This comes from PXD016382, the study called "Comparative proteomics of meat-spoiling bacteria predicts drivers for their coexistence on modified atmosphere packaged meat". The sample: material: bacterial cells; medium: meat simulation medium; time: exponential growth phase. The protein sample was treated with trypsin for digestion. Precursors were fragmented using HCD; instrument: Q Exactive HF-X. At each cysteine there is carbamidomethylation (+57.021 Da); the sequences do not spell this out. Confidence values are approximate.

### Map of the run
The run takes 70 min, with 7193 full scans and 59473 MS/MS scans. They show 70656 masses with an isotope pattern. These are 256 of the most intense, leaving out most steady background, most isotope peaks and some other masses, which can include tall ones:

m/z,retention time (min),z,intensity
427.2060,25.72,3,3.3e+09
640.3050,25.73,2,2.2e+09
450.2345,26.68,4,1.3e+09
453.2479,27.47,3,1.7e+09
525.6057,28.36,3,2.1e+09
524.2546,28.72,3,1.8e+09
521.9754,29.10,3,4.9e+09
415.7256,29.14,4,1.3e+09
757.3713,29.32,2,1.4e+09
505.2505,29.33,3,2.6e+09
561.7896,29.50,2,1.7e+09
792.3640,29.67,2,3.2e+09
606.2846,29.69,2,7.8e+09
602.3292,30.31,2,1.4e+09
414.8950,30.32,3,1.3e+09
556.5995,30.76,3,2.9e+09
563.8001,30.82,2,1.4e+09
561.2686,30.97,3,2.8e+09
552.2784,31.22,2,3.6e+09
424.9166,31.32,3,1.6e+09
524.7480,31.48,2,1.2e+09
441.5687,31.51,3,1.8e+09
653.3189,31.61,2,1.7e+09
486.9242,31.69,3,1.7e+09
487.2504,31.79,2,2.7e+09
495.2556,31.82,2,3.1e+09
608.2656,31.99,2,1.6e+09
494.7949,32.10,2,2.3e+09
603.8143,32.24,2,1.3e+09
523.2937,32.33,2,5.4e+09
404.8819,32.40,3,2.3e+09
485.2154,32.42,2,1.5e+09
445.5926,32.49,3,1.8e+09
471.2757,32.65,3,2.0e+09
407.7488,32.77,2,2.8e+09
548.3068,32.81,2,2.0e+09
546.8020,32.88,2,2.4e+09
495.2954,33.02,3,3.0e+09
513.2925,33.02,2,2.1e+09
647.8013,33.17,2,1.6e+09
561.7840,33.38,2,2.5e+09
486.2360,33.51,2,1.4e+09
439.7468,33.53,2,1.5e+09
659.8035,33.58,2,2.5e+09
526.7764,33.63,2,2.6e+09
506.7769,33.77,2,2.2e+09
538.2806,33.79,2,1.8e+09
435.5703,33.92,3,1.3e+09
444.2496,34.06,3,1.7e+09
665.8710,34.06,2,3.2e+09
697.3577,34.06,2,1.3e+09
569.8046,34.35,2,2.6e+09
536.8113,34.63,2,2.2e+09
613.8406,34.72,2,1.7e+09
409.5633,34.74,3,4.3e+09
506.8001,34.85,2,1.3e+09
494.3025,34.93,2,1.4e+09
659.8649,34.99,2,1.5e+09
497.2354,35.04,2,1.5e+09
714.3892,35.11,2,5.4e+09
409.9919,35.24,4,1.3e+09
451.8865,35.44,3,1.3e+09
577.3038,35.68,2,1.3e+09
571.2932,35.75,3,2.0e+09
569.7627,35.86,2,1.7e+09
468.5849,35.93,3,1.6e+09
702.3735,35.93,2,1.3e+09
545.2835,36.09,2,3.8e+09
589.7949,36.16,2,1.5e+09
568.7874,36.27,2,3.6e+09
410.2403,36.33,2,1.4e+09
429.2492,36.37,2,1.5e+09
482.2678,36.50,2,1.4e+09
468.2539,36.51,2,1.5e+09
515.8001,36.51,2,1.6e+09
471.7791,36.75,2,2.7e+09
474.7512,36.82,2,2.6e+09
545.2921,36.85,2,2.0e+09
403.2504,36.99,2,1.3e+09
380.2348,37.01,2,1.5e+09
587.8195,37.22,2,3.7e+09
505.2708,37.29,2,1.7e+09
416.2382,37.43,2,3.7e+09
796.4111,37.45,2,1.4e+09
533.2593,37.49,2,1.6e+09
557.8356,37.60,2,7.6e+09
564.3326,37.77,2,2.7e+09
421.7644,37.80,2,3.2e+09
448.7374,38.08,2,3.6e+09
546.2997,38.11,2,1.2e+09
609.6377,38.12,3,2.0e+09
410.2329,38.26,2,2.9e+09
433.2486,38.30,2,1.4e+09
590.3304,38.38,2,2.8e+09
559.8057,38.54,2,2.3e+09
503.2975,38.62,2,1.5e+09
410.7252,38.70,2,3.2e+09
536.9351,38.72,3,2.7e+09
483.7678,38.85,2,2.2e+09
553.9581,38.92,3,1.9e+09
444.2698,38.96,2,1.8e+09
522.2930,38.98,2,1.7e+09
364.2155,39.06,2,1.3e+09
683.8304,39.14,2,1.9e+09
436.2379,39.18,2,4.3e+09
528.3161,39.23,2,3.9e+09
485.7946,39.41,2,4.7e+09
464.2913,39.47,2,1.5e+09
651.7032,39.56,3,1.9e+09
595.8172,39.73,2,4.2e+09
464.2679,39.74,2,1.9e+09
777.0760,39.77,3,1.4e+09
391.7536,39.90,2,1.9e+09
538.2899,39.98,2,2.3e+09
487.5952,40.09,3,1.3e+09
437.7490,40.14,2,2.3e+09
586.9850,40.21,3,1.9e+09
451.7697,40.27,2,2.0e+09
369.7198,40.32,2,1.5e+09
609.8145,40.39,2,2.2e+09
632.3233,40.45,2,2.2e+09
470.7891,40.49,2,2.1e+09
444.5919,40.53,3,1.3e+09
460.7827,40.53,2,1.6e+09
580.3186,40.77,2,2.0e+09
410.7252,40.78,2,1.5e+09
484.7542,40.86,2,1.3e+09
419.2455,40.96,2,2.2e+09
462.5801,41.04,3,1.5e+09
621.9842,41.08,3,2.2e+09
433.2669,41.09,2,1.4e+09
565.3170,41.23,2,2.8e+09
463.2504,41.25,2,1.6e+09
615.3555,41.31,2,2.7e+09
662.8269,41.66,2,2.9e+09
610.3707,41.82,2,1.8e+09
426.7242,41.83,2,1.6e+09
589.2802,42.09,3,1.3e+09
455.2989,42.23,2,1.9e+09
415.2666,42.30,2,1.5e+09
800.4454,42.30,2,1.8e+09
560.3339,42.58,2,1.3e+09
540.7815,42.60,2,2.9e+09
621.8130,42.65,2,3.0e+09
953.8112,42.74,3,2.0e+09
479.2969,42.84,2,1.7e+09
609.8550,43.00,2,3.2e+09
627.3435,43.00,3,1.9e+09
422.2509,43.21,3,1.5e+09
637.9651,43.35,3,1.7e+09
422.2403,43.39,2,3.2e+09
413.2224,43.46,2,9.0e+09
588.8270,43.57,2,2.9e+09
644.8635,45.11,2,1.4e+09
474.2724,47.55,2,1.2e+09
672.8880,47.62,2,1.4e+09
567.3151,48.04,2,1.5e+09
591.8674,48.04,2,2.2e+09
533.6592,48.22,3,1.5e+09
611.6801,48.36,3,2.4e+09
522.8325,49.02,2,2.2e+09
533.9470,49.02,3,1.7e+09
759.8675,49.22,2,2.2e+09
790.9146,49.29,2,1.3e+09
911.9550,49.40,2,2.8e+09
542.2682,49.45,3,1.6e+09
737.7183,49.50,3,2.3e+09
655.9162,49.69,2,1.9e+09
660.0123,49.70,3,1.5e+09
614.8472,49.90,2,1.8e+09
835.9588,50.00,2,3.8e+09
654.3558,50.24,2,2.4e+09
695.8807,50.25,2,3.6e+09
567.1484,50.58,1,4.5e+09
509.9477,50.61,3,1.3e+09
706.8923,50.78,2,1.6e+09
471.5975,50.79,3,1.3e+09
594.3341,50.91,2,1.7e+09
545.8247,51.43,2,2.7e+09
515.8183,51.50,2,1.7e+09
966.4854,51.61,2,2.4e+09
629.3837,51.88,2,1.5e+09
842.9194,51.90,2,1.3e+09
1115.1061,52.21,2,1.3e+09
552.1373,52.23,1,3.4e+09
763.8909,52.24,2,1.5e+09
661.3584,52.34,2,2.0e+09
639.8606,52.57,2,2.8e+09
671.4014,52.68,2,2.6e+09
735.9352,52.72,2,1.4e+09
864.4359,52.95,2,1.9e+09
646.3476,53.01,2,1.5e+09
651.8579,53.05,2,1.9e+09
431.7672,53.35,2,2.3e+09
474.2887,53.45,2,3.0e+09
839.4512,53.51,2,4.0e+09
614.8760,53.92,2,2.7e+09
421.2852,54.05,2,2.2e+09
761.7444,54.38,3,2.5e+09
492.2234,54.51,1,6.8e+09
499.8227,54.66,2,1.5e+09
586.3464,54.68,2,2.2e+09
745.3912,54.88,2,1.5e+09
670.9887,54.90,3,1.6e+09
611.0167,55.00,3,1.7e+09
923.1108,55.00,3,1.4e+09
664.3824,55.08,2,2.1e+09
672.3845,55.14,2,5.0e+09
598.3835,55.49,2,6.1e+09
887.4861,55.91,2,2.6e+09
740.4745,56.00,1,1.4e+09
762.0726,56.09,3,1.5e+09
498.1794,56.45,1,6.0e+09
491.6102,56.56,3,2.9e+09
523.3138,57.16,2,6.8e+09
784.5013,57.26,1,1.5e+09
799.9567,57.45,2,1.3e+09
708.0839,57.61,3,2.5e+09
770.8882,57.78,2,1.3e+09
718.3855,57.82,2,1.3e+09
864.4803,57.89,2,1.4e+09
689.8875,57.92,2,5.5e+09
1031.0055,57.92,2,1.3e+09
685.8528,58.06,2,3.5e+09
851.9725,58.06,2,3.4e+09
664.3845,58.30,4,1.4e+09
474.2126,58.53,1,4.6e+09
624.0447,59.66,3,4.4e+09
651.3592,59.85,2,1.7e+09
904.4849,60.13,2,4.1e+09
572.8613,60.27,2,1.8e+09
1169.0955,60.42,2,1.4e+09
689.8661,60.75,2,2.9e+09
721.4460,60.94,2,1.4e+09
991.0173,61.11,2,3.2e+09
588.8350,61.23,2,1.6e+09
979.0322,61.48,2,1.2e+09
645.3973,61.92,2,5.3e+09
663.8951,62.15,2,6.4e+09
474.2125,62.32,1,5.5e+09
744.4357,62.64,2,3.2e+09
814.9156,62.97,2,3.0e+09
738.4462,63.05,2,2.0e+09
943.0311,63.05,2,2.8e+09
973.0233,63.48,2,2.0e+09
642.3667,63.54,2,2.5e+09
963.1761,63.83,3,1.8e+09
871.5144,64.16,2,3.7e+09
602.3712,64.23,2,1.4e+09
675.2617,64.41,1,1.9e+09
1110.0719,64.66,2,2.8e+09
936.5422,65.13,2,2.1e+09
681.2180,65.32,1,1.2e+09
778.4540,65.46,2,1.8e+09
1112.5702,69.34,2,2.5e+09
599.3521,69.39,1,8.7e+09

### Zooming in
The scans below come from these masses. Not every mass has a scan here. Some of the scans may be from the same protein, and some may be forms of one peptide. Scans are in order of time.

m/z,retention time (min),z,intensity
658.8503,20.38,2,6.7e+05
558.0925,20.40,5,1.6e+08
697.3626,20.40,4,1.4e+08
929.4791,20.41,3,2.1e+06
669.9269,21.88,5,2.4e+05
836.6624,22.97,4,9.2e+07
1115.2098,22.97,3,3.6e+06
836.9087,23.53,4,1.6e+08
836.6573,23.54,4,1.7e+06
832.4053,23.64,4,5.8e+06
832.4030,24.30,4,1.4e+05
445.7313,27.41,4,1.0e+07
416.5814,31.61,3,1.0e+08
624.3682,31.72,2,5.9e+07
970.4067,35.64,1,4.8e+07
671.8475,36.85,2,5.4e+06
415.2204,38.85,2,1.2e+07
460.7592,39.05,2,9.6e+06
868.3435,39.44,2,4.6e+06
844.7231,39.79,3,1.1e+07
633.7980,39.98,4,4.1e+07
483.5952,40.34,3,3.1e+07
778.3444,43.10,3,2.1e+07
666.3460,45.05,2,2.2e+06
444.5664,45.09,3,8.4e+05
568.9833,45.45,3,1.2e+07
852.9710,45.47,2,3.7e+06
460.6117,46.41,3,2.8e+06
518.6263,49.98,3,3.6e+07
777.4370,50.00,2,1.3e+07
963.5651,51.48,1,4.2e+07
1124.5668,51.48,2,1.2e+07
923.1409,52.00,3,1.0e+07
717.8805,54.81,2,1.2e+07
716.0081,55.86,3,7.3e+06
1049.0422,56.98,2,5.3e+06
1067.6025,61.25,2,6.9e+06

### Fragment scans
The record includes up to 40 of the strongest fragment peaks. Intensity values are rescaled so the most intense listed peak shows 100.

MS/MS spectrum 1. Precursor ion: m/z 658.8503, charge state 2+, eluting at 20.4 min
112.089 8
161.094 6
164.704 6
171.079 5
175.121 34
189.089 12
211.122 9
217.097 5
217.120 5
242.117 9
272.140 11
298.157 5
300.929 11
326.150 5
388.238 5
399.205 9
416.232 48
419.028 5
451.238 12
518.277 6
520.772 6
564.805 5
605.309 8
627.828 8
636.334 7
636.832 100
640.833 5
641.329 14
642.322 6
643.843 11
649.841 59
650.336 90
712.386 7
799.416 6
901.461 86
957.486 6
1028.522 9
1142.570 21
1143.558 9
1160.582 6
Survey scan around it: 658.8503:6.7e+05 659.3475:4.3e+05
Top hit: TSARPAQSGTANR (prob. 99%)
Explained peaks:
mz,ion
112.089,immonium R-NH3
161.094,a2
171.079,b2-H2O
175.121,y1
189.089,b2
242.117,b3-H2O
272.140,y2-NH3
388.238,a4
399.205,b4-NH3
416.232,b4
451.238,y9++
518.277,y5
520.772,y10-NH3++
564.805,y11++
605.309,y6
649.841,parent-H2O++
650.336,parent-NH3++
712.386,b7
799.416,b8
901.461,y9
957.486,b10
1028.522,b11
1142.570,b12

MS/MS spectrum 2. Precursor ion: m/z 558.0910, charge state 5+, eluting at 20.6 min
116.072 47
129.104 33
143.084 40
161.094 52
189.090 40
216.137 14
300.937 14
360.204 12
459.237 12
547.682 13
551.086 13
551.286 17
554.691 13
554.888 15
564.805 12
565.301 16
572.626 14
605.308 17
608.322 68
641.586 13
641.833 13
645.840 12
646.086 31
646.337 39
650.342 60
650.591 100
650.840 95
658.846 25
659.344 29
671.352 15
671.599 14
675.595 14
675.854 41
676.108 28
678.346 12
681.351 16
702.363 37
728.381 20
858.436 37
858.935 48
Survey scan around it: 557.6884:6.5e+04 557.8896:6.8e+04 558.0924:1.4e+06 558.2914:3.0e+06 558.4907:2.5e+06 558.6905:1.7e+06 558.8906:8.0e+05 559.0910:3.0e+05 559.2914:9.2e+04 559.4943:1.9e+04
Top hit: STNRPATQSKPSQSTSARPAQSGTANR (prob. 90%)
Explained peaks:
mz,ion
161.094,a2
189.090,b2
360.204,y3
459.237,b4
554.691,parent-NH3^5
554.888,parent-NH3^5 13C
564.805,y11++
572.626,y17+++
605.308,y6
608.322,y12++
658.846,y13++
659.344,y13++ 13C
702.363,y14++
728.381,b7
858.436,y17++
858.935,y17++ 13C

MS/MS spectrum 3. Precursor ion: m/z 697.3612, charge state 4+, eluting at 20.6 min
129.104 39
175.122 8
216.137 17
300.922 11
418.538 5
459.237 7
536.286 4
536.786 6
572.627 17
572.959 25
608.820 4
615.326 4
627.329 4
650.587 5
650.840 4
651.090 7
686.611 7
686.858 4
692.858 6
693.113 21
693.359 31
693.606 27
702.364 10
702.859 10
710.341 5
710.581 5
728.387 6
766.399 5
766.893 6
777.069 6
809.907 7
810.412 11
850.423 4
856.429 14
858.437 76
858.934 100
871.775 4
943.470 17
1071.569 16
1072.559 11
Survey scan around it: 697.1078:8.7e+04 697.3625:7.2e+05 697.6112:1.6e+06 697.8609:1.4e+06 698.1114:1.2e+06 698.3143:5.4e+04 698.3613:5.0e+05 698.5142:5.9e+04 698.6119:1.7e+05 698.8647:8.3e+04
Same neutral mass as scan 2, at another charge and at about the same time. Recurring here: scan 2's b4, b7, y14++, y17++ and y17+++.
Top hit: STNRPATQSKPSQSTSARPAQSGTANR (prob. 90%)
Explained peaks:
mz,ion
175.122,y1
459.237,b4
536.286,b10++
572.627,y17+++
572.959,y17+++ 13C
615.326,y18+++
627.329,b6
692.858,parent-H2O++++
693.113,parent-NH3++++
693.359,y14-H2O++
702.364,y14++
728.387,b7
766.399,y15++
809.907,y16++
810.412,y16++ 13C
856.429,b8
858.437,y17++
858.934,y17++ 13C
943.470,b9
1071.569,b10

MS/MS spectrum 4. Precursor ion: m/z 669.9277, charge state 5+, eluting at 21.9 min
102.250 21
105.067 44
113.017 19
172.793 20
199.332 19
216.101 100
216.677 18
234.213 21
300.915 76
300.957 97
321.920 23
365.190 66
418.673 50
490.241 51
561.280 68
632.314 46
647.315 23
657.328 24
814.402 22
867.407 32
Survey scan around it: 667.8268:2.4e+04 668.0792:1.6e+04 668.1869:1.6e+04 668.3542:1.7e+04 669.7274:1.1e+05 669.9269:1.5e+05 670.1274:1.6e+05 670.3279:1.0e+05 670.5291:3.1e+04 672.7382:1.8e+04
Top hit: SQSNN[Deamidated]GTTNARPQTTGTGTTRPQSNGPAASNNR picked at isotope +1 (prob. 35%); SQSN[Deamidated]NGTTNARPQTTGTGTTRPQSNGPAASNNR picked at isotope +1 (prob. 5%); SQSNNGTTN[Deamidated]ARPQTTGTGTTRPQSNGPAASNNR picked at isotope +1 (prob. 5%); other (prob. 55%)
Explained peaks (first sequence):
mz,ion
216.101,b2
365.190,y7++
490.241,y4
561.280,y5
632.314,y6
814.402,y16++

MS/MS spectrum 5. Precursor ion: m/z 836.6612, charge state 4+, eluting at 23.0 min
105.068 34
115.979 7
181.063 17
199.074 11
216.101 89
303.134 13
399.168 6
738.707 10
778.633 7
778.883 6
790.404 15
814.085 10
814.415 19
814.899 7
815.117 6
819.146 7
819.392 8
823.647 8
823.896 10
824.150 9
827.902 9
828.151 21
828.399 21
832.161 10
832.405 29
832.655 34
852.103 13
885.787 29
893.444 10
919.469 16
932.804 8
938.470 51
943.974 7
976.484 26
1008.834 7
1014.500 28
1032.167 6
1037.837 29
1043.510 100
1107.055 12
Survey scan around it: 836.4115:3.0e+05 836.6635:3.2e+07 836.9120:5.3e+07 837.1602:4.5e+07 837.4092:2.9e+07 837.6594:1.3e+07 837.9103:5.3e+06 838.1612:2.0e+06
Top hit: SQSNNGTTNARPQTTGTGTTRPQSNGPAASNNR (prob. 90%)
Explained peaks:
mz,ion
199.074,b2-NH3
216.101,b2
303.134,b3
399.168,b4-H2O
790.404,y23+++
814.085,y24+++
814.415,y16++
814.899,y32++++
832.161,parent-H2O++++
832.405,parent-NH3++++
832.655,parent-NH3++++ 13C
852.103,y25+++
885.787,y26+++
893.444,y18++
919.469,y27+++
938.470,y28+++
943.974,y19++
976.484,y29+++
1014.500,y30+++
1043.510,y31+++
1107.055,y22++

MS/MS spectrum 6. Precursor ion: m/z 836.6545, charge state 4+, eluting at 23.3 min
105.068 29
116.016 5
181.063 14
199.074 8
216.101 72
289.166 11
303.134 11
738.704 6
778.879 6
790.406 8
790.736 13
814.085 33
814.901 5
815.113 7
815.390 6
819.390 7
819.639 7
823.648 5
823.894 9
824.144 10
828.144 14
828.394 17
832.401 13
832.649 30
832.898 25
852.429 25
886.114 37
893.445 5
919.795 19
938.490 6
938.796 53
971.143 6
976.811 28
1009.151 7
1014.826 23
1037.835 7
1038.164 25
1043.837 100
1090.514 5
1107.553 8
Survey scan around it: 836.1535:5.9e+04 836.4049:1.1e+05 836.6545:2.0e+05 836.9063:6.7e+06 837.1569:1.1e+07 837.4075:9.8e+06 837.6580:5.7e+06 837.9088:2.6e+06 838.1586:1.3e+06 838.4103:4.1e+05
The same precursor as scan 5 and at about the same time. Shared peaks include that scan's b2, b3, y18++, y23+++, y24+++ and y32++++.
Top hit: SQSNNGTTNARPQTTGTGTTRPQSNGPAASNNR (prob. 60%); other (prob. 40%)
Explained peaks:
mz,ion
199.074,b2-NH3
216.101,b2
289.166,y2
303.134,b3
790.406,y23+++
790.736,y23+++ 13C
814.085,y24+++
814.901,y32++++
832.401,parent-NH3++++
832.649,parent-NH3++++ 13C
832.898,parent-NH3++++ 13C2
893.445,y18++

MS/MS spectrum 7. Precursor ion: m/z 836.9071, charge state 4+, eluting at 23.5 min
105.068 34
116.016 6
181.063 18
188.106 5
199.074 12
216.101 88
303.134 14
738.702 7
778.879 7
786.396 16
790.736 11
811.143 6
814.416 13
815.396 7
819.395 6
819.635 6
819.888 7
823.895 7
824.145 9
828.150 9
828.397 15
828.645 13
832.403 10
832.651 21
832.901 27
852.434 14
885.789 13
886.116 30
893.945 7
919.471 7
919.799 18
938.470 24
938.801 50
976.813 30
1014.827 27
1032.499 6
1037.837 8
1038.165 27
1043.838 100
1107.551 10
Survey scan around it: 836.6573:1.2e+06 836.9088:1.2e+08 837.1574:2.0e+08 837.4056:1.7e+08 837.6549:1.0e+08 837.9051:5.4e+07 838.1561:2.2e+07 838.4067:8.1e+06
Relative to scan 5, the neutral mass is about 0.98 Da heavier. Recurring here: that scan's b2 and b3. Shifted by that mass, divided by the ion's charge: scan 5's y18++ to 893.945, y22++ to 1107.551, y23+++ to 790.736, y24+++ to 814.416, y25+++ to 852.434.
Top hit: SQSNNGTTNARPQTTGTGTTRPQSN[Deamidated]GPAASNNR (prob. 60%); SQSNN[Deamidated]GTTNARPQTTGTGTTRPQSNGPAASNNR (prob. 15%); other (prob. 25%)
The fragments leave the site open.
Explained peaks (first sequence):
mz,ion
188.106,a2
199.074,b2-NH3
216.101,b2
303.134,b3
738.702,y22+++
786.396,y8
790.736,y23+++
814.416,y24+++
815.396,b24+++
832.403,parent-H2O++++
832.651,parent-NH3++++
832.901,parent-NH3++++ 13C
852.434,y25+++
886.116,y26+++
893.945,y18++
919.799,y27+++
938.801,y28+++
976.813,y29+++
1014.827,y30+++
1043.838,y31+++
1107.551,y22++

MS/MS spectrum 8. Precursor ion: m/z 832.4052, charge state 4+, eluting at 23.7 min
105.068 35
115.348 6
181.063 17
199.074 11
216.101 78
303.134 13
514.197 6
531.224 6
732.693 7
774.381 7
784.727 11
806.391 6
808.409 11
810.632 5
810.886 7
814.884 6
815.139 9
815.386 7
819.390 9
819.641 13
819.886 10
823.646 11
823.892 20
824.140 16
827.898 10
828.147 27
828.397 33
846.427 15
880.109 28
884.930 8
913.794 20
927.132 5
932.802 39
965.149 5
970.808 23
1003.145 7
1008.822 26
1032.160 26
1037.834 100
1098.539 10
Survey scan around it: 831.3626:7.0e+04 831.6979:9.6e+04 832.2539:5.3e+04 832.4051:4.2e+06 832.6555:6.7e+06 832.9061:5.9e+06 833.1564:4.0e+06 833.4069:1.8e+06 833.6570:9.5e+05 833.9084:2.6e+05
Top hit: SQSNNGTTNARPQTTGTGTTRPQSNGPAASN[Ammonia-loss]NR (prob. 10%); SQSNNGTTNARPQTTGTGTTRPQSNGPAASNN[Ammonia-loss]R (prob. 10%); SQSNNGTTNARPQTTGTGTTRPQSN[Ammonia-loss]GPAASNNR (prob. 10%); other (prob. 70%)
The fragments leave the site open.
Explained peaks (first sequence):
mz,ion
199.074,b2-NH3
216.101,b2
303.134,b3
514.197,b5-NH3
531.224,b5
732.693,y22+++
784.727,y23+++
808.409,y24+++
815.386,b24+++
827.898,parent-H2O++++
828.147,parent-NH3++++
828.397,parent-NH3++++ 13C
846.427,y25+++
880.109,y26+++
884.930,y18++
913.794,y27+++
932.802,y28+++
970.808,y29+++
1008.822,y30+++
1037.834,y31+++
1098.539,y22++

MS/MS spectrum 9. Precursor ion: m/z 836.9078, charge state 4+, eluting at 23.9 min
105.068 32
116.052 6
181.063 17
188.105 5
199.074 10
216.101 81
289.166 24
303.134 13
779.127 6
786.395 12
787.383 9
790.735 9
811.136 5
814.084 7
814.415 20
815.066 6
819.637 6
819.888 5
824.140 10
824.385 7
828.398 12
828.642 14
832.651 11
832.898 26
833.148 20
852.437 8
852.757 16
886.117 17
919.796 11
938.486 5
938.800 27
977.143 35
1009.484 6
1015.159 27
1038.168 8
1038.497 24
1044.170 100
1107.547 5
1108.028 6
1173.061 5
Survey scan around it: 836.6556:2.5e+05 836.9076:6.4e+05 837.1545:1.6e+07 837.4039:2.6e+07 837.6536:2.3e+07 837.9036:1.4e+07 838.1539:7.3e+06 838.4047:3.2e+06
Top hit: SQSNNGTTNARPQTTGTGTTRPQSNGPAASN[Deamidated]NR (prob. 45%); SQSNN[Deamidated]GTTNARPQTTGTGTTRPQSNGPAASNNR (prob. 15%); SQSNNGTTNARPQTTGTGTTRPQSN[Deamidated]GPAASNNR (prob. 15%); other (prob. 25%)
The fragments leave the site open.
Explained peaks (first sequence):
mz,ion
188.105,a2
199.074,b2-NH3
216.101,b2
289.166,y2
303.134,b3
786.395,y15++
787.383,y8
790.735,y23+++
814.415,y24+++
832.651,parent-NH3++++
832.898,parent-NH3++++ 13C
833.148,parent-NH3++++ 13C2
852.437,y25+++
886.117,y26+++
919.796,y27+++
938.800,y28+++
1107.547,y22++

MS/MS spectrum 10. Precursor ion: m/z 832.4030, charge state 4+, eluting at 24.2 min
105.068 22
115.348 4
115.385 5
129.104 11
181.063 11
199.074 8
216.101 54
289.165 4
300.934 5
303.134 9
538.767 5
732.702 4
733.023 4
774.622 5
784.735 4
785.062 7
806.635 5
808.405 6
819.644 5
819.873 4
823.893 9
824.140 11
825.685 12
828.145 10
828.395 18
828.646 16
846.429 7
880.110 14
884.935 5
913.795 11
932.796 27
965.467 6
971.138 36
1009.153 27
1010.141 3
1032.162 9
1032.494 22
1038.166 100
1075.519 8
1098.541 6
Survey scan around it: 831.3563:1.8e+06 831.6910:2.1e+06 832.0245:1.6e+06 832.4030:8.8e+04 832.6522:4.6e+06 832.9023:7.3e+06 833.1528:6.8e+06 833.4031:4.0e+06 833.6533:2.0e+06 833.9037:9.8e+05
Top hit: SQSNNGTTNARPQTTGTGTTRPQSNGPAASN[Ammonia-loss]NR (prob. 15%); SQSNNGTTNARPQTTGTGTTRPQSN[Ammonia-loss]GPAASNNR (prob. 15%); SQSNNGTTNARPQTTGTGTTRPQ[Ammonia-loss]SNGPAASNNR (prob. 5%); other (prob. 65%)
The fragments leave the site open.
Explained peaks (first sequence):
mz,ion
199.074,b2-NH3
216.101,b2
289.165,y2
303.134,b3
732.702,y22+++
784.735,y23+++
808.405,y24+++
828.145,parent-NH3++++
828.395,parent-NH3++++ 13C
828.646,parent-NH3++++ 13C2
846.429,y25+++
880.110,y26+++
884.935,y18++
913.795,y27+++
932.796,y28+++
1098.541,y22++

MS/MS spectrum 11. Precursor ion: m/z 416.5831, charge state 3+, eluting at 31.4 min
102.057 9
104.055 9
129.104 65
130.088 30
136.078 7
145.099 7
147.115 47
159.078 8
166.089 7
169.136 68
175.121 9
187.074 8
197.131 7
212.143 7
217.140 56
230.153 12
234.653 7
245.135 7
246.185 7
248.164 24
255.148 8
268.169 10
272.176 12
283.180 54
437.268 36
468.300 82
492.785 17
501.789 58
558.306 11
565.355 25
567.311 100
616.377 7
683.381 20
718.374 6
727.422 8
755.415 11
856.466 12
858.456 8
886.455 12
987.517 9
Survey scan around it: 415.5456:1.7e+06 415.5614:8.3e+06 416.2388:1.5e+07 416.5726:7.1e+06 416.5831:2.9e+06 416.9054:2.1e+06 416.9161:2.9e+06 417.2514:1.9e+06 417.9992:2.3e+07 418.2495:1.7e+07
Top hit: GETKPVAPPVPR (prob. 90%)
Explained peaks:
mz,ion
102.057,immonium E
159.078,a2
175.121,y1
187.074,b2
234.653,y4++
255.148,y2-NH3
268.169,int. PVA
272.176,y2
283.180,y5++
468.300,y4
565.355,y5
683.381,b7

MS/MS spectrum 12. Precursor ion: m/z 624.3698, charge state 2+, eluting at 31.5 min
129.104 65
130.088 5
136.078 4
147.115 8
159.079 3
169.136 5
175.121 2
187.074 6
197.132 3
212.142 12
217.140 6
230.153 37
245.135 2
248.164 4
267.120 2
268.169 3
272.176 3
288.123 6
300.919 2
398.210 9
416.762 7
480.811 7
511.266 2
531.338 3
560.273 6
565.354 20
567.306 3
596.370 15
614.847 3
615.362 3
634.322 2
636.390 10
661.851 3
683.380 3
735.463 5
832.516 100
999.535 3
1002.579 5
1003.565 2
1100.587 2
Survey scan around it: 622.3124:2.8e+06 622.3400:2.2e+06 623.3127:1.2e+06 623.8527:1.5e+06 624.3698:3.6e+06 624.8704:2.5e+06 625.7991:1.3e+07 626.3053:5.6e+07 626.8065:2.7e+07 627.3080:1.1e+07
The same neutral mass as scan 11, in a different charge state and at about the same time. The peaks in common include scan 11's b2, b7, y1, y2 and y5.
Top hit: GETKPVAPPVPR (prob. 99%)
Explained peaks:
mz,ion
159.079,a2
169.136,int. PV-CO
175.121,y1
187.074,b2
197.132,int. PV
212.142,int. TK-H2O
230.153,int. TK
268.169,int. PVA
272.176,y2
288.123,b3
398.210,b4-H2O
416.762,y8++
480.811,y9++
531.338,y10++
565.354,y5
615.362,parent-H2O++
636.390,y6
683.380,b7
735.463,y7
832.516,y8

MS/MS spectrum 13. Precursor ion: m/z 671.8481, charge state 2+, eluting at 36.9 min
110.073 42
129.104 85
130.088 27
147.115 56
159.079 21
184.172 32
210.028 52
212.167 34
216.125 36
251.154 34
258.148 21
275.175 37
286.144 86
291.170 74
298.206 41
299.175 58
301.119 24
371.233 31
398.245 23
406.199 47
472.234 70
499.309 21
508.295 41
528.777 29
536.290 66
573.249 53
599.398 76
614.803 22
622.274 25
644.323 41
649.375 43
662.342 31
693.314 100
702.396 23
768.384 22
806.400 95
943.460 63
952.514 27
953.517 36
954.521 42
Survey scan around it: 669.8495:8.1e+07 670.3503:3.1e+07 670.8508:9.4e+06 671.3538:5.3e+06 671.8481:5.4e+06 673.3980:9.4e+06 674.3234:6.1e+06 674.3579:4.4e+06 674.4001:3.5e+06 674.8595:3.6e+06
Top hit: LGDIHLATDDGSK picked at isotope +1 (prob. 99%)
Explained peaks:
mz,ion
110.073,immonium H
129.104,y1-H2O
130.088,y1-NH3
147.115,y1
251.154,int. IH
258.148,a3
286.144,b3
291.170,y3
406.199,y4
472.234,y9++
508.295,a5
528.777,y10++
536.290,b5
614.803,y12++
622.274,y6
649.375,b6
662.342,parent-H2O++
693.314,y7
702.396,b7-H2O
806.400,y8
943.460,y9

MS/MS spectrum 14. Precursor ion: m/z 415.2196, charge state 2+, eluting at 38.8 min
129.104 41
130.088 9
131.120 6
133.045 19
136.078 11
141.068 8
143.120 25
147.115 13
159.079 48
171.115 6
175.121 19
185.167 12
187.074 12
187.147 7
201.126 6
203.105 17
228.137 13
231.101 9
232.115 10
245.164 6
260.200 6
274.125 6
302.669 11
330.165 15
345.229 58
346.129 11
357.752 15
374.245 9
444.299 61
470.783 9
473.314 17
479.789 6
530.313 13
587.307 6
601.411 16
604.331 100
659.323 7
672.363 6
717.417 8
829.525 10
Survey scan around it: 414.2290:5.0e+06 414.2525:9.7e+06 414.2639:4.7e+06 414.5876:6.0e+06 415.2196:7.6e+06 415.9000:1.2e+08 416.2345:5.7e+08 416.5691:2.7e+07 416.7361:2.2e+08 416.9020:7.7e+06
Top hit: GLPDWNK (prob. 60%); other (prob. 40%)
Explained peaks:
mz,ion
130.088,y1-NH3
143.120,a2
147.115,y1
171.115,b2
330.165,y5++
659.323,y5

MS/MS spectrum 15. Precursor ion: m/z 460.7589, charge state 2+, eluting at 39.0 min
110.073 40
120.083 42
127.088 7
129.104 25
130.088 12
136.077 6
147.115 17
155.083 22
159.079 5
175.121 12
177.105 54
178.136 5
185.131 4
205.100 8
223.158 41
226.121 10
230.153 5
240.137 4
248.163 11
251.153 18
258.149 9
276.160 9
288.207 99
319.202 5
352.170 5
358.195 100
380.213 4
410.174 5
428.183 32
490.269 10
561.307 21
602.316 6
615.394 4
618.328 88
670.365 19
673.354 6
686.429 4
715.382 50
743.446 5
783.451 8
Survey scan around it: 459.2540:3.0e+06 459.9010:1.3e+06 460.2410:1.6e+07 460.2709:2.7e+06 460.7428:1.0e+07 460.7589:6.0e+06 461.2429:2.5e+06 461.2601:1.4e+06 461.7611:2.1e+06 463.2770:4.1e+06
Top hit: HIFGFATK (prob. 99%)
Explained peaks:
mz,ion
110.073,immonium H
120.083,immonium F
129.104,y1-H2O
130.088,y1-NH3
147.115,y1
223.158,a2
230.153,y2-H2O
248.163,y2
251.153,b2
319.202,y3
352.170,int. FGF
380.213,b3-H2O
602.316,b5
670.365,y6
673.354,b6
783.451,y7

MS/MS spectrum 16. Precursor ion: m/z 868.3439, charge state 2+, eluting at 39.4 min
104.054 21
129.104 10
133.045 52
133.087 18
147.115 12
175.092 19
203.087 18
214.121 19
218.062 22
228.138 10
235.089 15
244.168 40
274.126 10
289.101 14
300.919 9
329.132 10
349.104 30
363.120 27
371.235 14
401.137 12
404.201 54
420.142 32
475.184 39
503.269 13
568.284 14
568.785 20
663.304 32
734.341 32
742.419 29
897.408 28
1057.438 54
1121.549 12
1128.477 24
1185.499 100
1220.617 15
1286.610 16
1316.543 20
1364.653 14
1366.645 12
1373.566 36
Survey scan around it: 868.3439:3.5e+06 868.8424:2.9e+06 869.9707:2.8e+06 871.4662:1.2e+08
Top hit: MACGMGACYACVCPK (prob. 99%)
Explained peaks:
mz,ion
104.054,immonium M
129.104,y1-H2O
133.045,immonium C(cam)
147.115,y1
175.092,a2
203.087,b2
218.062,int. CG
244.168,y2
289.101,int. ACG
349.104,int. CGM
363.120,b3
404.201,y3
420.142,b4
503.269,y4
663.304,y5
734.341,y6
897.408,y7
1057.438,y8
1128.477,y9
1185.499,y10
1316.543,y11
1373.566,y12

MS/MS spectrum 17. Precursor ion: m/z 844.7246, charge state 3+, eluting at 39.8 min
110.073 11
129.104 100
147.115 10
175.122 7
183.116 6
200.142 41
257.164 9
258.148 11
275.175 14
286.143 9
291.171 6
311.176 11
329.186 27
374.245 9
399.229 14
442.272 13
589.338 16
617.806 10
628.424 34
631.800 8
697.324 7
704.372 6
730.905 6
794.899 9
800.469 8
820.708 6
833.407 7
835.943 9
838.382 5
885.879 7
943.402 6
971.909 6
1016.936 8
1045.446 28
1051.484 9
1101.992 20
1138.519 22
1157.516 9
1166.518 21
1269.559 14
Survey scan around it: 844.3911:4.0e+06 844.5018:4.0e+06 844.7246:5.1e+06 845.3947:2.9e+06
Top hit: AKELGFDYNSHMSSMEDSQVQK picked at isotope +1 (prob. 99%)
Explained peaks:
mz,ion
110.073,immonium H
129.104,y1-H2O
147.115,y1
183.116,b2-NH3
200.142,b2
257.164,y2-H2O
258.148,y2-NH3
275.175,y2
311.176,b3-H2O
329.186,b3
374.245,y3
442.272,b4
589.338,y5
631.800,b11++
697.324,b12++
704.372,y6
820.708,y21+++
833.407,y7
838.382,parent-H2O+++
885.879,y15++
943.402,y16++
971.909,b17++
1016.936,y17++
1045.446,y18++
1051.484,y9
1101.992,y19++
1138.519,y10
1157.516,y20-H2O++
1166.518,y20++
1269.559,y11

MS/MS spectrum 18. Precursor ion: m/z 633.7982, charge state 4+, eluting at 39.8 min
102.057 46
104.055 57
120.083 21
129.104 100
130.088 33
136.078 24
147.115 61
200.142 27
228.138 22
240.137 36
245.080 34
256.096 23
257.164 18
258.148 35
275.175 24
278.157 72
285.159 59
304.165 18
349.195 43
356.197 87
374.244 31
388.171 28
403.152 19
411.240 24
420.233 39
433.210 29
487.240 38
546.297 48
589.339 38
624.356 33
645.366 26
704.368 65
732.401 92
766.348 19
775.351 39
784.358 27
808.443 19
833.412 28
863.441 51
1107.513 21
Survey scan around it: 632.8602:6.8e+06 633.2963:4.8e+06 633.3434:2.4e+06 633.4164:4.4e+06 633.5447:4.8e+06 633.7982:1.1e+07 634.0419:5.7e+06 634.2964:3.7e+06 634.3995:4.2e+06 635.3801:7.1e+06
Top hit: AKELGFDYNSHMSSMEDSQVQK picked at isotope +1 (prob. 90%)
Explained peaks:
mz,ion
102.057,immonium E
104.055,immonium M
120.083,immonium F
129.104,y1-H2O
130.088,y1-NH3
136.078,immonium Y
147.115,y1
200.142,b2
257.164,y2-H2O
258.148,y2-NH3
275.175,y2
356.197,int. QVQ
374.244,y3
589.339,y5
704.368,y6
775.351,b14-H2O++
784.358,b14++
833.412,y7

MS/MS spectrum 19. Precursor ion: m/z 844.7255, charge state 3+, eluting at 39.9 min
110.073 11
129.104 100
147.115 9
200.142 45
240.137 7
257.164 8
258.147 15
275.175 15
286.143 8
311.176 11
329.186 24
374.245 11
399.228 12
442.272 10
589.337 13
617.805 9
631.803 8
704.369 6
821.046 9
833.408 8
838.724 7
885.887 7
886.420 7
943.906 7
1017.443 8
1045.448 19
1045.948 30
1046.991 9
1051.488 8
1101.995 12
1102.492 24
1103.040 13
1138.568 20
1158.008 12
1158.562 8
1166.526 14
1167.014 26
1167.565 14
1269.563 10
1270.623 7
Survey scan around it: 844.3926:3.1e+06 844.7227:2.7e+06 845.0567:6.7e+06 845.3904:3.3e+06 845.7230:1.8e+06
Top hit: AKELGFDYNSHMSSMEDSQVQK picked at isotope +1 (prob. 99%)
Explained peaks:
mz,ion
110.073,immonium H
129.104,y1-H2O
147.115,y1
200.142,b2
257.164,y2-H2O
258.147,y2-NH3
275.175,y2
311.176,b3-H2O
329.186,b3
374.245,y3
442.272,b4
589.337,y5
631.803,b11++
704.369,y6
833.408,y7
885.887,y15++
1045.448,y18++
1045.948,y18++ 13C
1051.488,y9
1101.995,y19++
1102.492,y19++ 13C
1158.008,y20-NH3++
1269.563,y11

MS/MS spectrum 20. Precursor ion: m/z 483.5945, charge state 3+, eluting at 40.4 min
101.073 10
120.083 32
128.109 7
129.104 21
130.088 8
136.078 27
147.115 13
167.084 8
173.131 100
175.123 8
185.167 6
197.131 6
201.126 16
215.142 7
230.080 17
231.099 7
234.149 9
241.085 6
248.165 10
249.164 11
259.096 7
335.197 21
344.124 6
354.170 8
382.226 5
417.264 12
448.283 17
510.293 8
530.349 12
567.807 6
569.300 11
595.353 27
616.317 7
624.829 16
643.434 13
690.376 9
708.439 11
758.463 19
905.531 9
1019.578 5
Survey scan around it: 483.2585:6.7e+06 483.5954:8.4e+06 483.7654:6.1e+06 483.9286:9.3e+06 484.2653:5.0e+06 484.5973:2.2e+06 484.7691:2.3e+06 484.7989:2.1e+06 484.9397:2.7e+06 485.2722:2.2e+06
Top hit: TVNDNFDLINKR (prob. 99%)
Explained peaks:
mz,ion
120.083,immonium F
173.131,a2
175.123,y1
201.126,b2
230.080,int. ND
344.124,int. NDN
417.264,y3
510.293,y8++
530.349,y4
567.807,y9++
616.317,y10-NH3++
624.829,y10++
643.434,y5
758.463,y6
905.531,y7
1019.578,y8

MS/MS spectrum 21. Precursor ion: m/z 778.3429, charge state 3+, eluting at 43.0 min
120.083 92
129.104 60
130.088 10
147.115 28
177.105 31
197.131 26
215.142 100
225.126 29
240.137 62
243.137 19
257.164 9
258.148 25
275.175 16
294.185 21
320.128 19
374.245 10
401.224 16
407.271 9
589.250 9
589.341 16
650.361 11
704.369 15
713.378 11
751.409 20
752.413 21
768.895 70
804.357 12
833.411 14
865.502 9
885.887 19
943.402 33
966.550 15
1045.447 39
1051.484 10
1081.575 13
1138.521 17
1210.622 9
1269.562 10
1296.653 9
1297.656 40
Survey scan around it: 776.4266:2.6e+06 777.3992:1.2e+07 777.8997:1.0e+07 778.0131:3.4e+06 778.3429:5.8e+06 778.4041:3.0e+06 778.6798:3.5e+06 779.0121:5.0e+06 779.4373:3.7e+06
Top hit: ELGFDYNSHMSSMEDSQVQK picked at isotope +1 (prob. 99%)
Explained peaks:
mz,ion
120.083,immonium F
129.104,y1-H2O
130.088,y1-NH3
147.115,y1
215.142,a2
225.126,b2-H2O
243.137,b2
257.164,y2-H2O
258.148,y2-NH3
275.175,y2
320.128,int. GFD
374.245,y3
589.341,y5
704.369,y6
804.357,y14++
833.411,y7
885.887,y15++
943.402,y16++
1045.447,y18++
1051.484,y9
1138.521,y10
1269.562,y11

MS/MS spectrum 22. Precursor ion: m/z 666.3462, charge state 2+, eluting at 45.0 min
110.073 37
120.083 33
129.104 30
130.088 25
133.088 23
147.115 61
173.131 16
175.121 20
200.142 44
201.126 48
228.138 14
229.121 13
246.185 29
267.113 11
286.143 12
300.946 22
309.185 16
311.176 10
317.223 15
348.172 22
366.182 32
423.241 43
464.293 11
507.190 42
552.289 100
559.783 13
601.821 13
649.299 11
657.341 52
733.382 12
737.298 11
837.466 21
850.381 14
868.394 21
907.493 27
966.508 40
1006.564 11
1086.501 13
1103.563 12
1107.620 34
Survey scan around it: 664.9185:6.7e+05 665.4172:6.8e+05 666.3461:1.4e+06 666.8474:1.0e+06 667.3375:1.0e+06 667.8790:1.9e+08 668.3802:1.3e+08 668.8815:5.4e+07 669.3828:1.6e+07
Top hit: EVHEEMLFAVK (prob. 99%)
Explained peaks:
mz,ion
110.073,immonium H
120.083,immonium F
129.104,y1-H2O
130.088,y1-NH3
147.115,y1
201.126,a2
229.121,b2
246.185,y2
267.113,int. HE
317.223,y3
348.172,b3-H2O
366.182,b3
464.293,y4
552.289,y9++
601.821,y10++
657.341,parent-H2O++
737.298,b6-H2O
837.466,y7
850.381,b7-H2O
868.394,b7
966.508,y8
1086.501,b9
1103.563,y9

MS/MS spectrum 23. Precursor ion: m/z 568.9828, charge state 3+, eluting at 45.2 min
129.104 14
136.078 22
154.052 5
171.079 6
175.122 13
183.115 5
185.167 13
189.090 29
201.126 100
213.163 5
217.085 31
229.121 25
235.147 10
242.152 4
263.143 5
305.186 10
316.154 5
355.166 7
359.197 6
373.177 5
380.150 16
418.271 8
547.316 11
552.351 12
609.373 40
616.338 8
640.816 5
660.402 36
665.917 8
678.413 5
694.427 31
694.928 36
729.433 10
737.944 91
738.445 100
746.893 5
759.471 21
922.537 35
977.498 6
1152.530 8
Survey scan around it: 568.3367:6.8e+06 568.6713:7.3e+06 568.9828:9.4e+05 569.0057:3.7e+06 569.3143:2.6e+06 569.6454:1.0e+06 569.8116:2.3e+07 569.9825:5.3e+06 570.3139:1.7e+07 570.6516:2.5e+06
Top hit: VILVKPQTFMNDSGR (prob. 90%)
Explained peaks:
mz,ion
175.122,y1
185.167,a2
213.163,b2
640.816,y11++
746.893,y13++
1152.530,y10
Likely interfering peptide: SEYVLEITGK, 2+, precursor 569.81. Ions: b2 217.085, y3 305.186, b3 380.150, y4 418.271, y5 547.316, y6 660.402, y7 759.471, y8 922.537

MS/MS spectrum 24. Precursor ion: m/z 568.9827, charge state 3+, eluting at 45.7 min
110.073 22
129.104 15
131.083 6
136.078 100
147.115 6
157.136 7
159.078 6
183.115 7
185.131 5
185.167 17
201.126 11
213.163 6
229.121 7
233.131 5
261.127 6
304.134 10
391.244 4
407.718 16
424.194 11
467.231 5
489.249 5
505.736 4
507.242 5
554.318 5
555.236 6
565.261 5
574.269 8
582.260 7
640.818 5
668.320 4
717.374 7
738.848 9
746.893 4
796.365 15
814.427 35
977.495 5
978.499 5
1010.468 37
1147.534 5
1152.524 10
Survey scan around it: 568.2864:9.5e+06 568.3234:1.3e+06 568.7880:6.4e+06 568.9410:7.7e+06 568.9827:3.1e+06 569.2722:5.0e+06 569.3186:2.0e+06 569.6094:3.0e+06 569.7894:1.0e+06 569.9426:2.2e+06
The same precursor as scan 23 and at about the same time. The peaks in common include that scan's b2, y10, y11++ and y13++.
Top hit: VILVKPQTFMNDSGR (prob. 60%); other (prob. 40%)
Explained peaks:
mz,ion
185.167,a2
213.163,b2
640.818,y11++
746.893,y13++
1152.524,y10

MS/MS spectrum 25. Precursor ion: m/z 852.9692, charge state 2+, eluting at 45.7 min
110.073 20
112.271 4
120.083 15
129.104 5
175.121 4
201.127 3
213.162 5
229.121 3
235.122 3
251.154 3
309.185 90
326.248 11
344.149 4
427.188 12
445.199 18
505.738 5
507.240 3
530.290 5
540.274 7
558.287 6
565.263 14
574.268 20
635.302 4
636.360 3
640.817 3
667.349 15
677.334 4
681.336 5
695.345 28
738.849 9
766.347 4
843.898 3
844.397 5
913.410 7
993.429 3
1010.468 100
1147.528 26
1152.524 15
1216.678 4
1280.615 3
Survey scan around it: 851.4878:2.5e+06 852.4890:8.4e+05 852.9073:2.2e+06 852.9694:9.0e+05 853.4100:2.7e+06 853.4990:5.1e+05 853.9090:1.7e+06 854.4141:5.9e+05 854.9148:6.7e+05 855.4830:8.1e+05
Same neutral mass as scan 23, in a different charge state and at about the same time. The peaks in common include that scan's b2, y1, y10 and y11++.
Top hit: VILVKPQTFMNDSGR (prob. 90%)
Explained peaks:
mz,ion
120.083,immonium F
175.121,y1
213.162,b2
326.248,b3
640.817,y11++
1152.524,y10
1280.615,y11
Likely interfering peptide: LDDTIHPFMQSMNR, 2+, precursor 852.91. Ions: b2 229.121, b3 344.149, b4 445.199, y4 507.240, b5 558.287, y5 635.302, b6 695.345, y6 766.347, y7 913.410, y8 1010.468, y9 1147.528

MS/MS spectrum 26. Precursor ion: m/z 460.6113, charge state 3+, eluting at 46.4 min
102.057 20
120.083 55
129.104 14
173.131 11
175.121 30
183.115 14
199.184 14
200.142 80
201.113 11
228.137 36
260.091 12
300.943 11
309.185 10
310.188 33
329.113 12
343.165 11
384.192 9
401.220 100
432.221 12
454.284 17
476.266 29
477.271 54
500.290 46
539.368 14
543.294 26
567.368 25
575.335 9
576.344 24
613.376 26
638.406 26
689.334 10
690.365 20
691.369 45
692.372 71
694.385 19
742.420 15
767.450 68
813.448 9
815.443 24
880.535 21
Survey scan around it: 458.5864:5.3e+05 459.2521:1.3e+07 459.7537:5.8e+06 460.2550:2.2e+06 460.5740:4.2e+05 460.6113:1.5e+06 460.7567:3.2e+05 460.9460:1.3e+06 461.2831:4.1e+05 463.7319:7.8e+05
Top hit: RPISIAEIVPER (prob. 99%)
Explained peaks:
mz,ion
102.057,immonium E
175.121,y1
201.113,y3++
384.192,y3-NH3
401.220,y3
454.284,b4
500.290,y4
567.368,b5
613.376,y5
638.406,b6
742.420,y6
767.450,b7
880.535,b8
Likely interfering peptide: NLDVPGFR, 2+, precursor 459.25. Ions: b2 228.137, b3 343.165, y4 476.266, y5 575.335, y6 690.365

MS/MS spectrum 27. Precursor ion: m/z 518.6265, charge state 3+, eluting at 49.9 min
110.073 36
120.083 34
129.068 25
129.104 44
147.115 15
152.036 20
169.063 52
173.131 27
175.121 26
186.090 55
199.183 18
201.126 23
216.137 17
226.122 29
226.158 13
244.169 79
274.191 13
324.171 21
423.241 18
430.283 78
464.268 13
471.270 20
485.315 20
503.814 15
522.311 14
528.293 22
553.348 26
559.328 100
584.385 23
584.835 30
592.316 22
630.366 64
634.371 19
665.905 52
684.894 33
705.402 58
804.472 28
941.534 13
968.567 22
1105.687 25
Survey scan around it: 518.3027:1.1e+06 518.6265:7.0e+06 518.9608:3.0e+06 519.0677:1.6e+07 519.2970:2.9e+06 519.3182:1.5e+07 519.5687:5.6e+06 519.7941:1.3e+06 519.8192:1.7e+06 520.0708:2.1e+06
Top hit: GQTVINHVLSNFPK (prob. 99%)
Explained peaks:
mz,ion
110.073,immonium H
120.083,immonium F
129.104,y1-H2O
147.115,y1
169.063,b2-NH3
173.131,int. TV-CO
186.090,b2
201.126,int. TV
226.158,y2-H2O
244.169,y2
464.268,int. VINH
471.270,y8++
528.293,y9++
584.835,y10++
592.316,y5
634.371,y11++
684.894,y12++
705.402,y6
804.472,y7
941.534,y8
Likely interfering peptide: SKLGVVVVSHVPQIAEGVVR, 4+, precursor 519.07. Ions: y1 175.121, b2 216.137, y2 274.191, y4 430.283, b5 485.315, y5 559.328, b6 584.385, y6 630.366, y9 968.567, b11 1105.687

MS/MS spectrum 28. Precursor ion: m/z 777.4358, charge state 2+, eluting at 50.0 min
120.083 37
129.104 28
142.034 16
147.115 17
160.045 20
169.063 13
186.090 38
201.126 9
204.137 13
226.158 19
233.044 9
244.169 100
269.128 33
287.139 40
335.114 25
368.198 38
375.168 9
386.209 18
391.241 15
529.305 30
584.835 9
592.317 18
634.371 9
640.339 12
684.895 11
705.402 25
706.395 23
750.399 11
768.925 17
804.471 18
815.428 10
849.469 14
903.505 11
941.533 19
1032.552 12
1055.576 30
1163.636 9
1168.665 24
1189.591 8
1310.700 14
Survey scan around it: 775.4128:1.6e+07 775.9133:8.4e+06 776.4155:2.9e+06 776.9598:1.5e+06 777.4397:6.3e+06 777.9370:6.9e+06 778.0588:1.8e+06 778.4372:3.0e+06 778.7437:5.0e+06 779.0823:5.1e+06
The same neutral mass as scan 27, at another charge and at about the same time. Recurring here: that scan's y2, y5, y6, y7, y8, y10++, y11++ and y12++.
Top hit: GQTVINHVLSNFPK (prob. 99%)
Explained peaks:
mz,ion
120.083,immonium F
129.104,y1-H2O
147.115,y1
169.063,b2-NH3
186.090,b2
201.126,int. TV
226.158,y2-H2O
244.169,y2
269.128,b3-H2O
287.139,b3
368.198,b4-H2O
386.209,b4
391.241,y3
584.835,y10++
592.317,y5
634.371,y11++
684.895,y12++
705.402,y6
750.399,b7
768.925,parent-NH3++
804.471,y7
849.469,b8
941.533,y8
1032.552,b10-NH3
1055.576,y9
1163.636,b11
1168.665,y10
1310.700,b12

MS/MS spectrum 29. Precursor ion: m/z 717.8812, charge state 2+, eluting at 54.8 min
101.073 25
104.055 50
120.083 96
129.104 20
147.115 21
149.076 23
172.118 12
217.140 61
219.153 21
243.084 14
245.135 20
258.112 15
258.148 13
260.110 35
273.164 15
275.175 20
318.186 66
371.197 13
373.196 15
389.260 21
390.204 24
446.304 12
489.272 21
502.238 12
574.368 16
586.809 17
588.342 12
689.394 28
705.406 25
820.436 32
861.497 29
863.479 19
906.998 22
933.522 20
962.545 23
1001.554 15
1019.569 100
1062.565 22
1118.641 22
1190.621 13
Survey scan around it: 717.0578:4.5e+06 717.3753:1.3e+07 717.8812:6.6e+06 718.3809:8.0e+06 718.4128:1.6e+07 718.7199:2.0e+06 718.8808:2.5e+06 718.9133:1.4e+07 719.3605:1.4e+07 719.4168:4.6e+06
Top hit: MLQELMTVVDQK (prob. 99%)
Explained peaks:
mz,ion
101.073,immonium Q
104.055,immonium M
129.104,y1-H2O
147.115,y1
217.140,a2
245.135,b2
258.148,y2-NH3
275.175,y2
371.197,int. LQE
373.196,b3
390.204,y3
489.272,y4
502.238,b4
586.809,y10-H2O++
588.342,y5
689.394,y6
820.436,y7
933.522,y8
1062.565,y9
1190.621,y10
Likely interfering peptide: IGFVGTGVMGASIVK, 2+, precursor 718.41. Ions: b3 318.186, y4 446.304, y6 574.368, y7 705.406, y9 861.497, y10 962.545, y11 1019.569, y12 1118.641

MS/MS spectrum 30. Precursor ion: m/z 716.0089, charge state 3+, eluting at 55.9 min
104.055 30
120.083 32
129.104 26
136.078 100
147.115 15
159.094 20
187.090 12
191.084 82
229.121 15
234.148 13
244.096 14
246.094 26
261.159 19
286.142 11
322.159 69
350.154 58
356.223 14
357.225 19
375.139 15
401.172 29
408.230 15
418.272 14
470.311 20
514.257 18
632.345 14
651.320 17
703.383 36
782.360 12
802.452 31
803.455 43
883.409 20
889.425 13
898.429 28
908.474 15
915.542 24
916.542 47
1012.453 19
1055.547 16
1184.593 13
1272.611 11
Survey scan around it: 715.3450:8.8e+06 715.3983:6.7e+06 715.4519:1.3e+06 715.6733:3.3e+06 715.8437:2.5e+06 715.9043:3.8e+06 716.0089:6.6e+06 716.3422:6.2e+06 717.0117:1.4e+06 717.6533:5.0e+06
Top hit: YWVEGHTFLETMNEFNK picked at isotope +1 (prob. 99%)
Explained peaks:
mz,ion
104.055,immonium M
120.083,immonium F
129.104,y1-H2O
136.078,immonium Y
147.115,y1
159.094,immonium W
229.121,int. VE
244.096,int. NE
246.094,int. MN
261.159,y2
286.142,int. VEG
322.159,a2
350.154,b2
375.139,int. MNE
408.230,y3
651.320,y5
782.360,y6
883.409,y7
889.425,y15-H2O++
898.429,y15++
1012.453,y8
1272.611,y10

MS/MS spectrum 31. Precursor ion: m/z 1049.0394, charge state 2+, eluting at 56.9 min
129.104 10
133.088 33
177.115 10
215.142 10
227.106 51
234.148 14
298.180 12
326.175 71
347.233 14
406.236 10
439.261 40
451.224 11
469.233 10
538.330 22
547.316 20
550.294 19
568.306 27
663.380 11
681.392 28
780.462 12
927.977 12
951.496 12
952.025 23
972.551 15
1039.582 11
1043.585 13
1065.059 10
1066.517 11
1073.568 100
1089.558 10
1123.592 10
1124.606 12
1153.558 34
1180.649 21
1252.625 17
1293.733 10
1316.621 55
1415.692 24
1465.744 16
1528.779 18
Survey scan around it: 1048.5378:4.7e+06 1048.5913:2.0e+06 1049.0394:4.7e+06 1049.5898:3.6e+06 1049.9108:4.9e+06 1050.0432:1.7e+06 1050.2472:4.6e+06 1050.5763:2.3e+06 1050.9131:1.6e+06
Top hit: ELPEVLVYSDGM[Oxidation]TVAELSK picked at isotope +1 (prob. 99%)
Explained peaks:
mz,ion
129.104,y1-H2O
215.142,a2
234.148,y2
326.175,int. PEV
347.233,y3
439.261,int. LPEV
451.224,b4-H2O
469.233,b4
538.330,int. PEVLV
547.316,y5
550.294,b5-H2O
568.306,b5
663.380,b6-H2O
681.392,b6
780.462,b7
951.496,y9
1066.517,y10
1089.558,y11-CH4SO
1153.558,y11
1252.625,y12-CH4SO
1316.621,y12
1415.692,y13
1528.779,y14

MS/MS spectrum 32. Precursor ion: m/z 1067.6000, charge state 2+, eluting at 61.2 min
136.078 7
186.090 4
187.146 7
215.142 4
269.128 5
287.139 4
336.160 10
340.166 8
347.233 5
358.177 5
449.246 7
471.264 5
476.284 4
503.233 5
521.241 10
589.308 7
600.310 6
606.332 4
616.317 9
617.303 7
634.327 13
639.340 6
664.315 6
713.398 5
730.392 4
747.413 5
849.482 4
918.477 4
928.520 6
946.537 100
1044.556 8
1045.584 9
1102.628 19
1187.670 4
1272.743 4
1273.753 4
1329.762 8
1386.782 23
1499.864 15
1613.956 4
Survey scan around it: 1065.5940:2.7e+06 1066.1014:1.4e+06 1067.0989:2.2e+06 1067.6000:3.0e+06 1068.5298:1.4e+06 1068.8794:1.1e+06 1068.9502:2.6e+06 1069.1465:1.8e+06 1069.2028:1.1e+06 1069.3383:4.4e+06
Top hit: GQTAYIIGGGIGVPPLYELSK picked at isotope +1 (prob. 99%)
Explained peaks:
mz,ion
136.078,immonium Y
186.090,b2
269.128,b3-H2O
287.139,b3
336.160,int. TAY
340.166,b4-H2O
347.233,y3
358.177,b4
449.246,int. TAYI
471.264,int. PPLY
503.233,b5-H2O
521.241,b5
600.310,int. PPLYE
606.332,a6
616.317,b6-H2O
617.303,b6-NH3
634.327,b6
639.340,y5
713.398,int. PPLYEL
730.392,b7-NH3
747.413,b7
849.482,y7
918.477,b10
928.520,y8-H2O
946.537,y8
1102.628,y10
1272.743,y12
1273.753,y12 13C
1329.762,y13
1386.782,y14
1499.864,y15

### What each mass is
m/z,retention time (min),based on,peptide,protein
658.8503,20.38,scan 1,TSARPAQSGTANR,infB
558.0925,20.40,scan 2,STNRPATQSKPSQSTSARPAQSGTANR,infB
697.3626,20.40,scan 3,STNRPATQSKPSQSTSARPAQSGTANR,infB
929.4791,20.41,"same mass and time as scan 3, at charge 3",STNRPATQSKPSQSTSARPAQSGTANR,infB
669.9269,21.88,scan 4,SQSNN[Deamidated]GTTNARPQTTGTGTTRPQSNGPAASNNR picked at isotope +1 (only a guess),"infB, if the peptide is right"
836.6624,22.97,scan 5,SQSNNGTTNARPQTTGTGTTRPQSNGPAASNNR,infB
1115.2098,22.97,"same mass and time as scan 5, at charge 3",SQSNNGTTNARPQTTGTGTTRPQSNGPAASNNR,infB
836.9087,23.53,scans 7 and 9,SQSNNGTTNARPQTTGTGTTRPQSN[Deamidated]GPAASNNR (uncertain),"infB, if the peptide is right"
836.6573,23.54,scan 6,SQSNNGTTNARPQTTGTGTTRPQSNGPAASNNR (uncertain),"infB, if the peptide is right"
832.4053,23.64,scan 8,SQSNNGTTNARPQTTGTGTTRPQSNGPAASN[Ammonia-loss]NR (only a guess),"infB, if the peptide is right"
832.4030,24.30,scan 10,SQSNNGTTNARPQTTGTGTTRPQSNGPAASN[Ammonia-loss]NR (only a guess),"infB, if the peptide is right"
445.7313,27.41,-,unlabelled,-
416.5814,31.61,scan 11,GETKPVAPPVPR,infB
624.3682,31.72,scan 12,GETKPVAPPVPR,infB
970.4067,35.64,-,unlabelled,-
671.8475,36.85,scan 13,LGDIHLATDDGSK picked at isotope +1,pyrK
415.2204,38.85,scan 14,GLPDWNK (uncertain),"Uncharacterized protein (A0A7Z8G325), if the peptide is right"
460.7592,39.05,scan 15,HIFGFATK,pyrK
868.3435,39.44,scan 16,MACGMGACYACVCPK,pyrK
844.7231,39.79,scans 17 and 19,AKELGFDYNSHMSSMEDSQVQK picked at isotope +1,infB
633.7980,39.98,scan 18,AKELGFDYNSHMSSMEDSQVQK picked at isotope +1,infB
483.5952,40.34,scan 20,TVNDNFDLINKR,Uncharacterized protein (A0A7Z8G325)
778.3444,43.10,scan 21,ELGFDYNSHMSSMEDSQVQK picked at isotope +1,infB
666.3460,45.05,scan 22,EVHEEMLFAVK,pth
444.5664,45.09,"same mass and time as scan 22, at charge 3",EVHEEMLFAVK,pth
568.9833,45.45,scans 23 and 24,VILVKPQTFMNDSGR,pth
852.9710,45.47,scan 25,VILVKPQTFMNDSGR,pth
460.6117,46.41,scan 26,RPISIAEIVPER,pyrK
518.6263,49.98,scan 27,GQTVINHVLSNFPK,pth
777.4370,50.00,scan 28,GQTVINHVLSNFPK,pth
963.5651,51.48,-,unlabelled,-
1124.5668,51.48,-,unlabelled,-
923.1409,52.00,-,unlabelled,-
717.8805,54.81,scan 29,MLQELMTVVDQK,pyrK
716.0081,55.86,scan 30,YWVEGHTFLETMNEFNK picked at isotope +1,pth
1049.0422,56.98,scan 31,ELPEVLVYSDGM[Oxidation]TVAELSK picked at isotope +1,infB
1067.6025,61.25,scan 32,GQTAYIIGGGIGVPPLYELSK picked at isotope +1,pyrK

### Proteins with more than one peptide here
- Scans 1, 2, 3, 5, 11, 12, 17, 18, 19, 21 and 31: 7 peptides of Translation initiation factor IF-2 (infB, A0A5F0MBC6). These scans cover residues 24-45, 110-169, 204-215 and 219-237 of its 804 residues. Scans 4, 6, 7, 8, 9 and 10 may belong here too.
- Scans 13, 15, 16, 26, 29 and 32: 6 peptides of Dihydroorotate dehydrogenase B (NAD(+)), electron transfer subunit (pyrK, A0A7Z8G3T3). These scans cover residues 1-12, 51-62, 106-126, 137-144, 156-168 and 217-231 of its 257 residues.
- Scans 22, 23, 25, 27, 28 and 30: 4 peptides of Peptidyl-tRNA hydrolase (pth, A0AAW8R8D8). These scans cover residues 56-70, 139-163 and 171-187 of its 189 residues. Scan 24 may belong here too.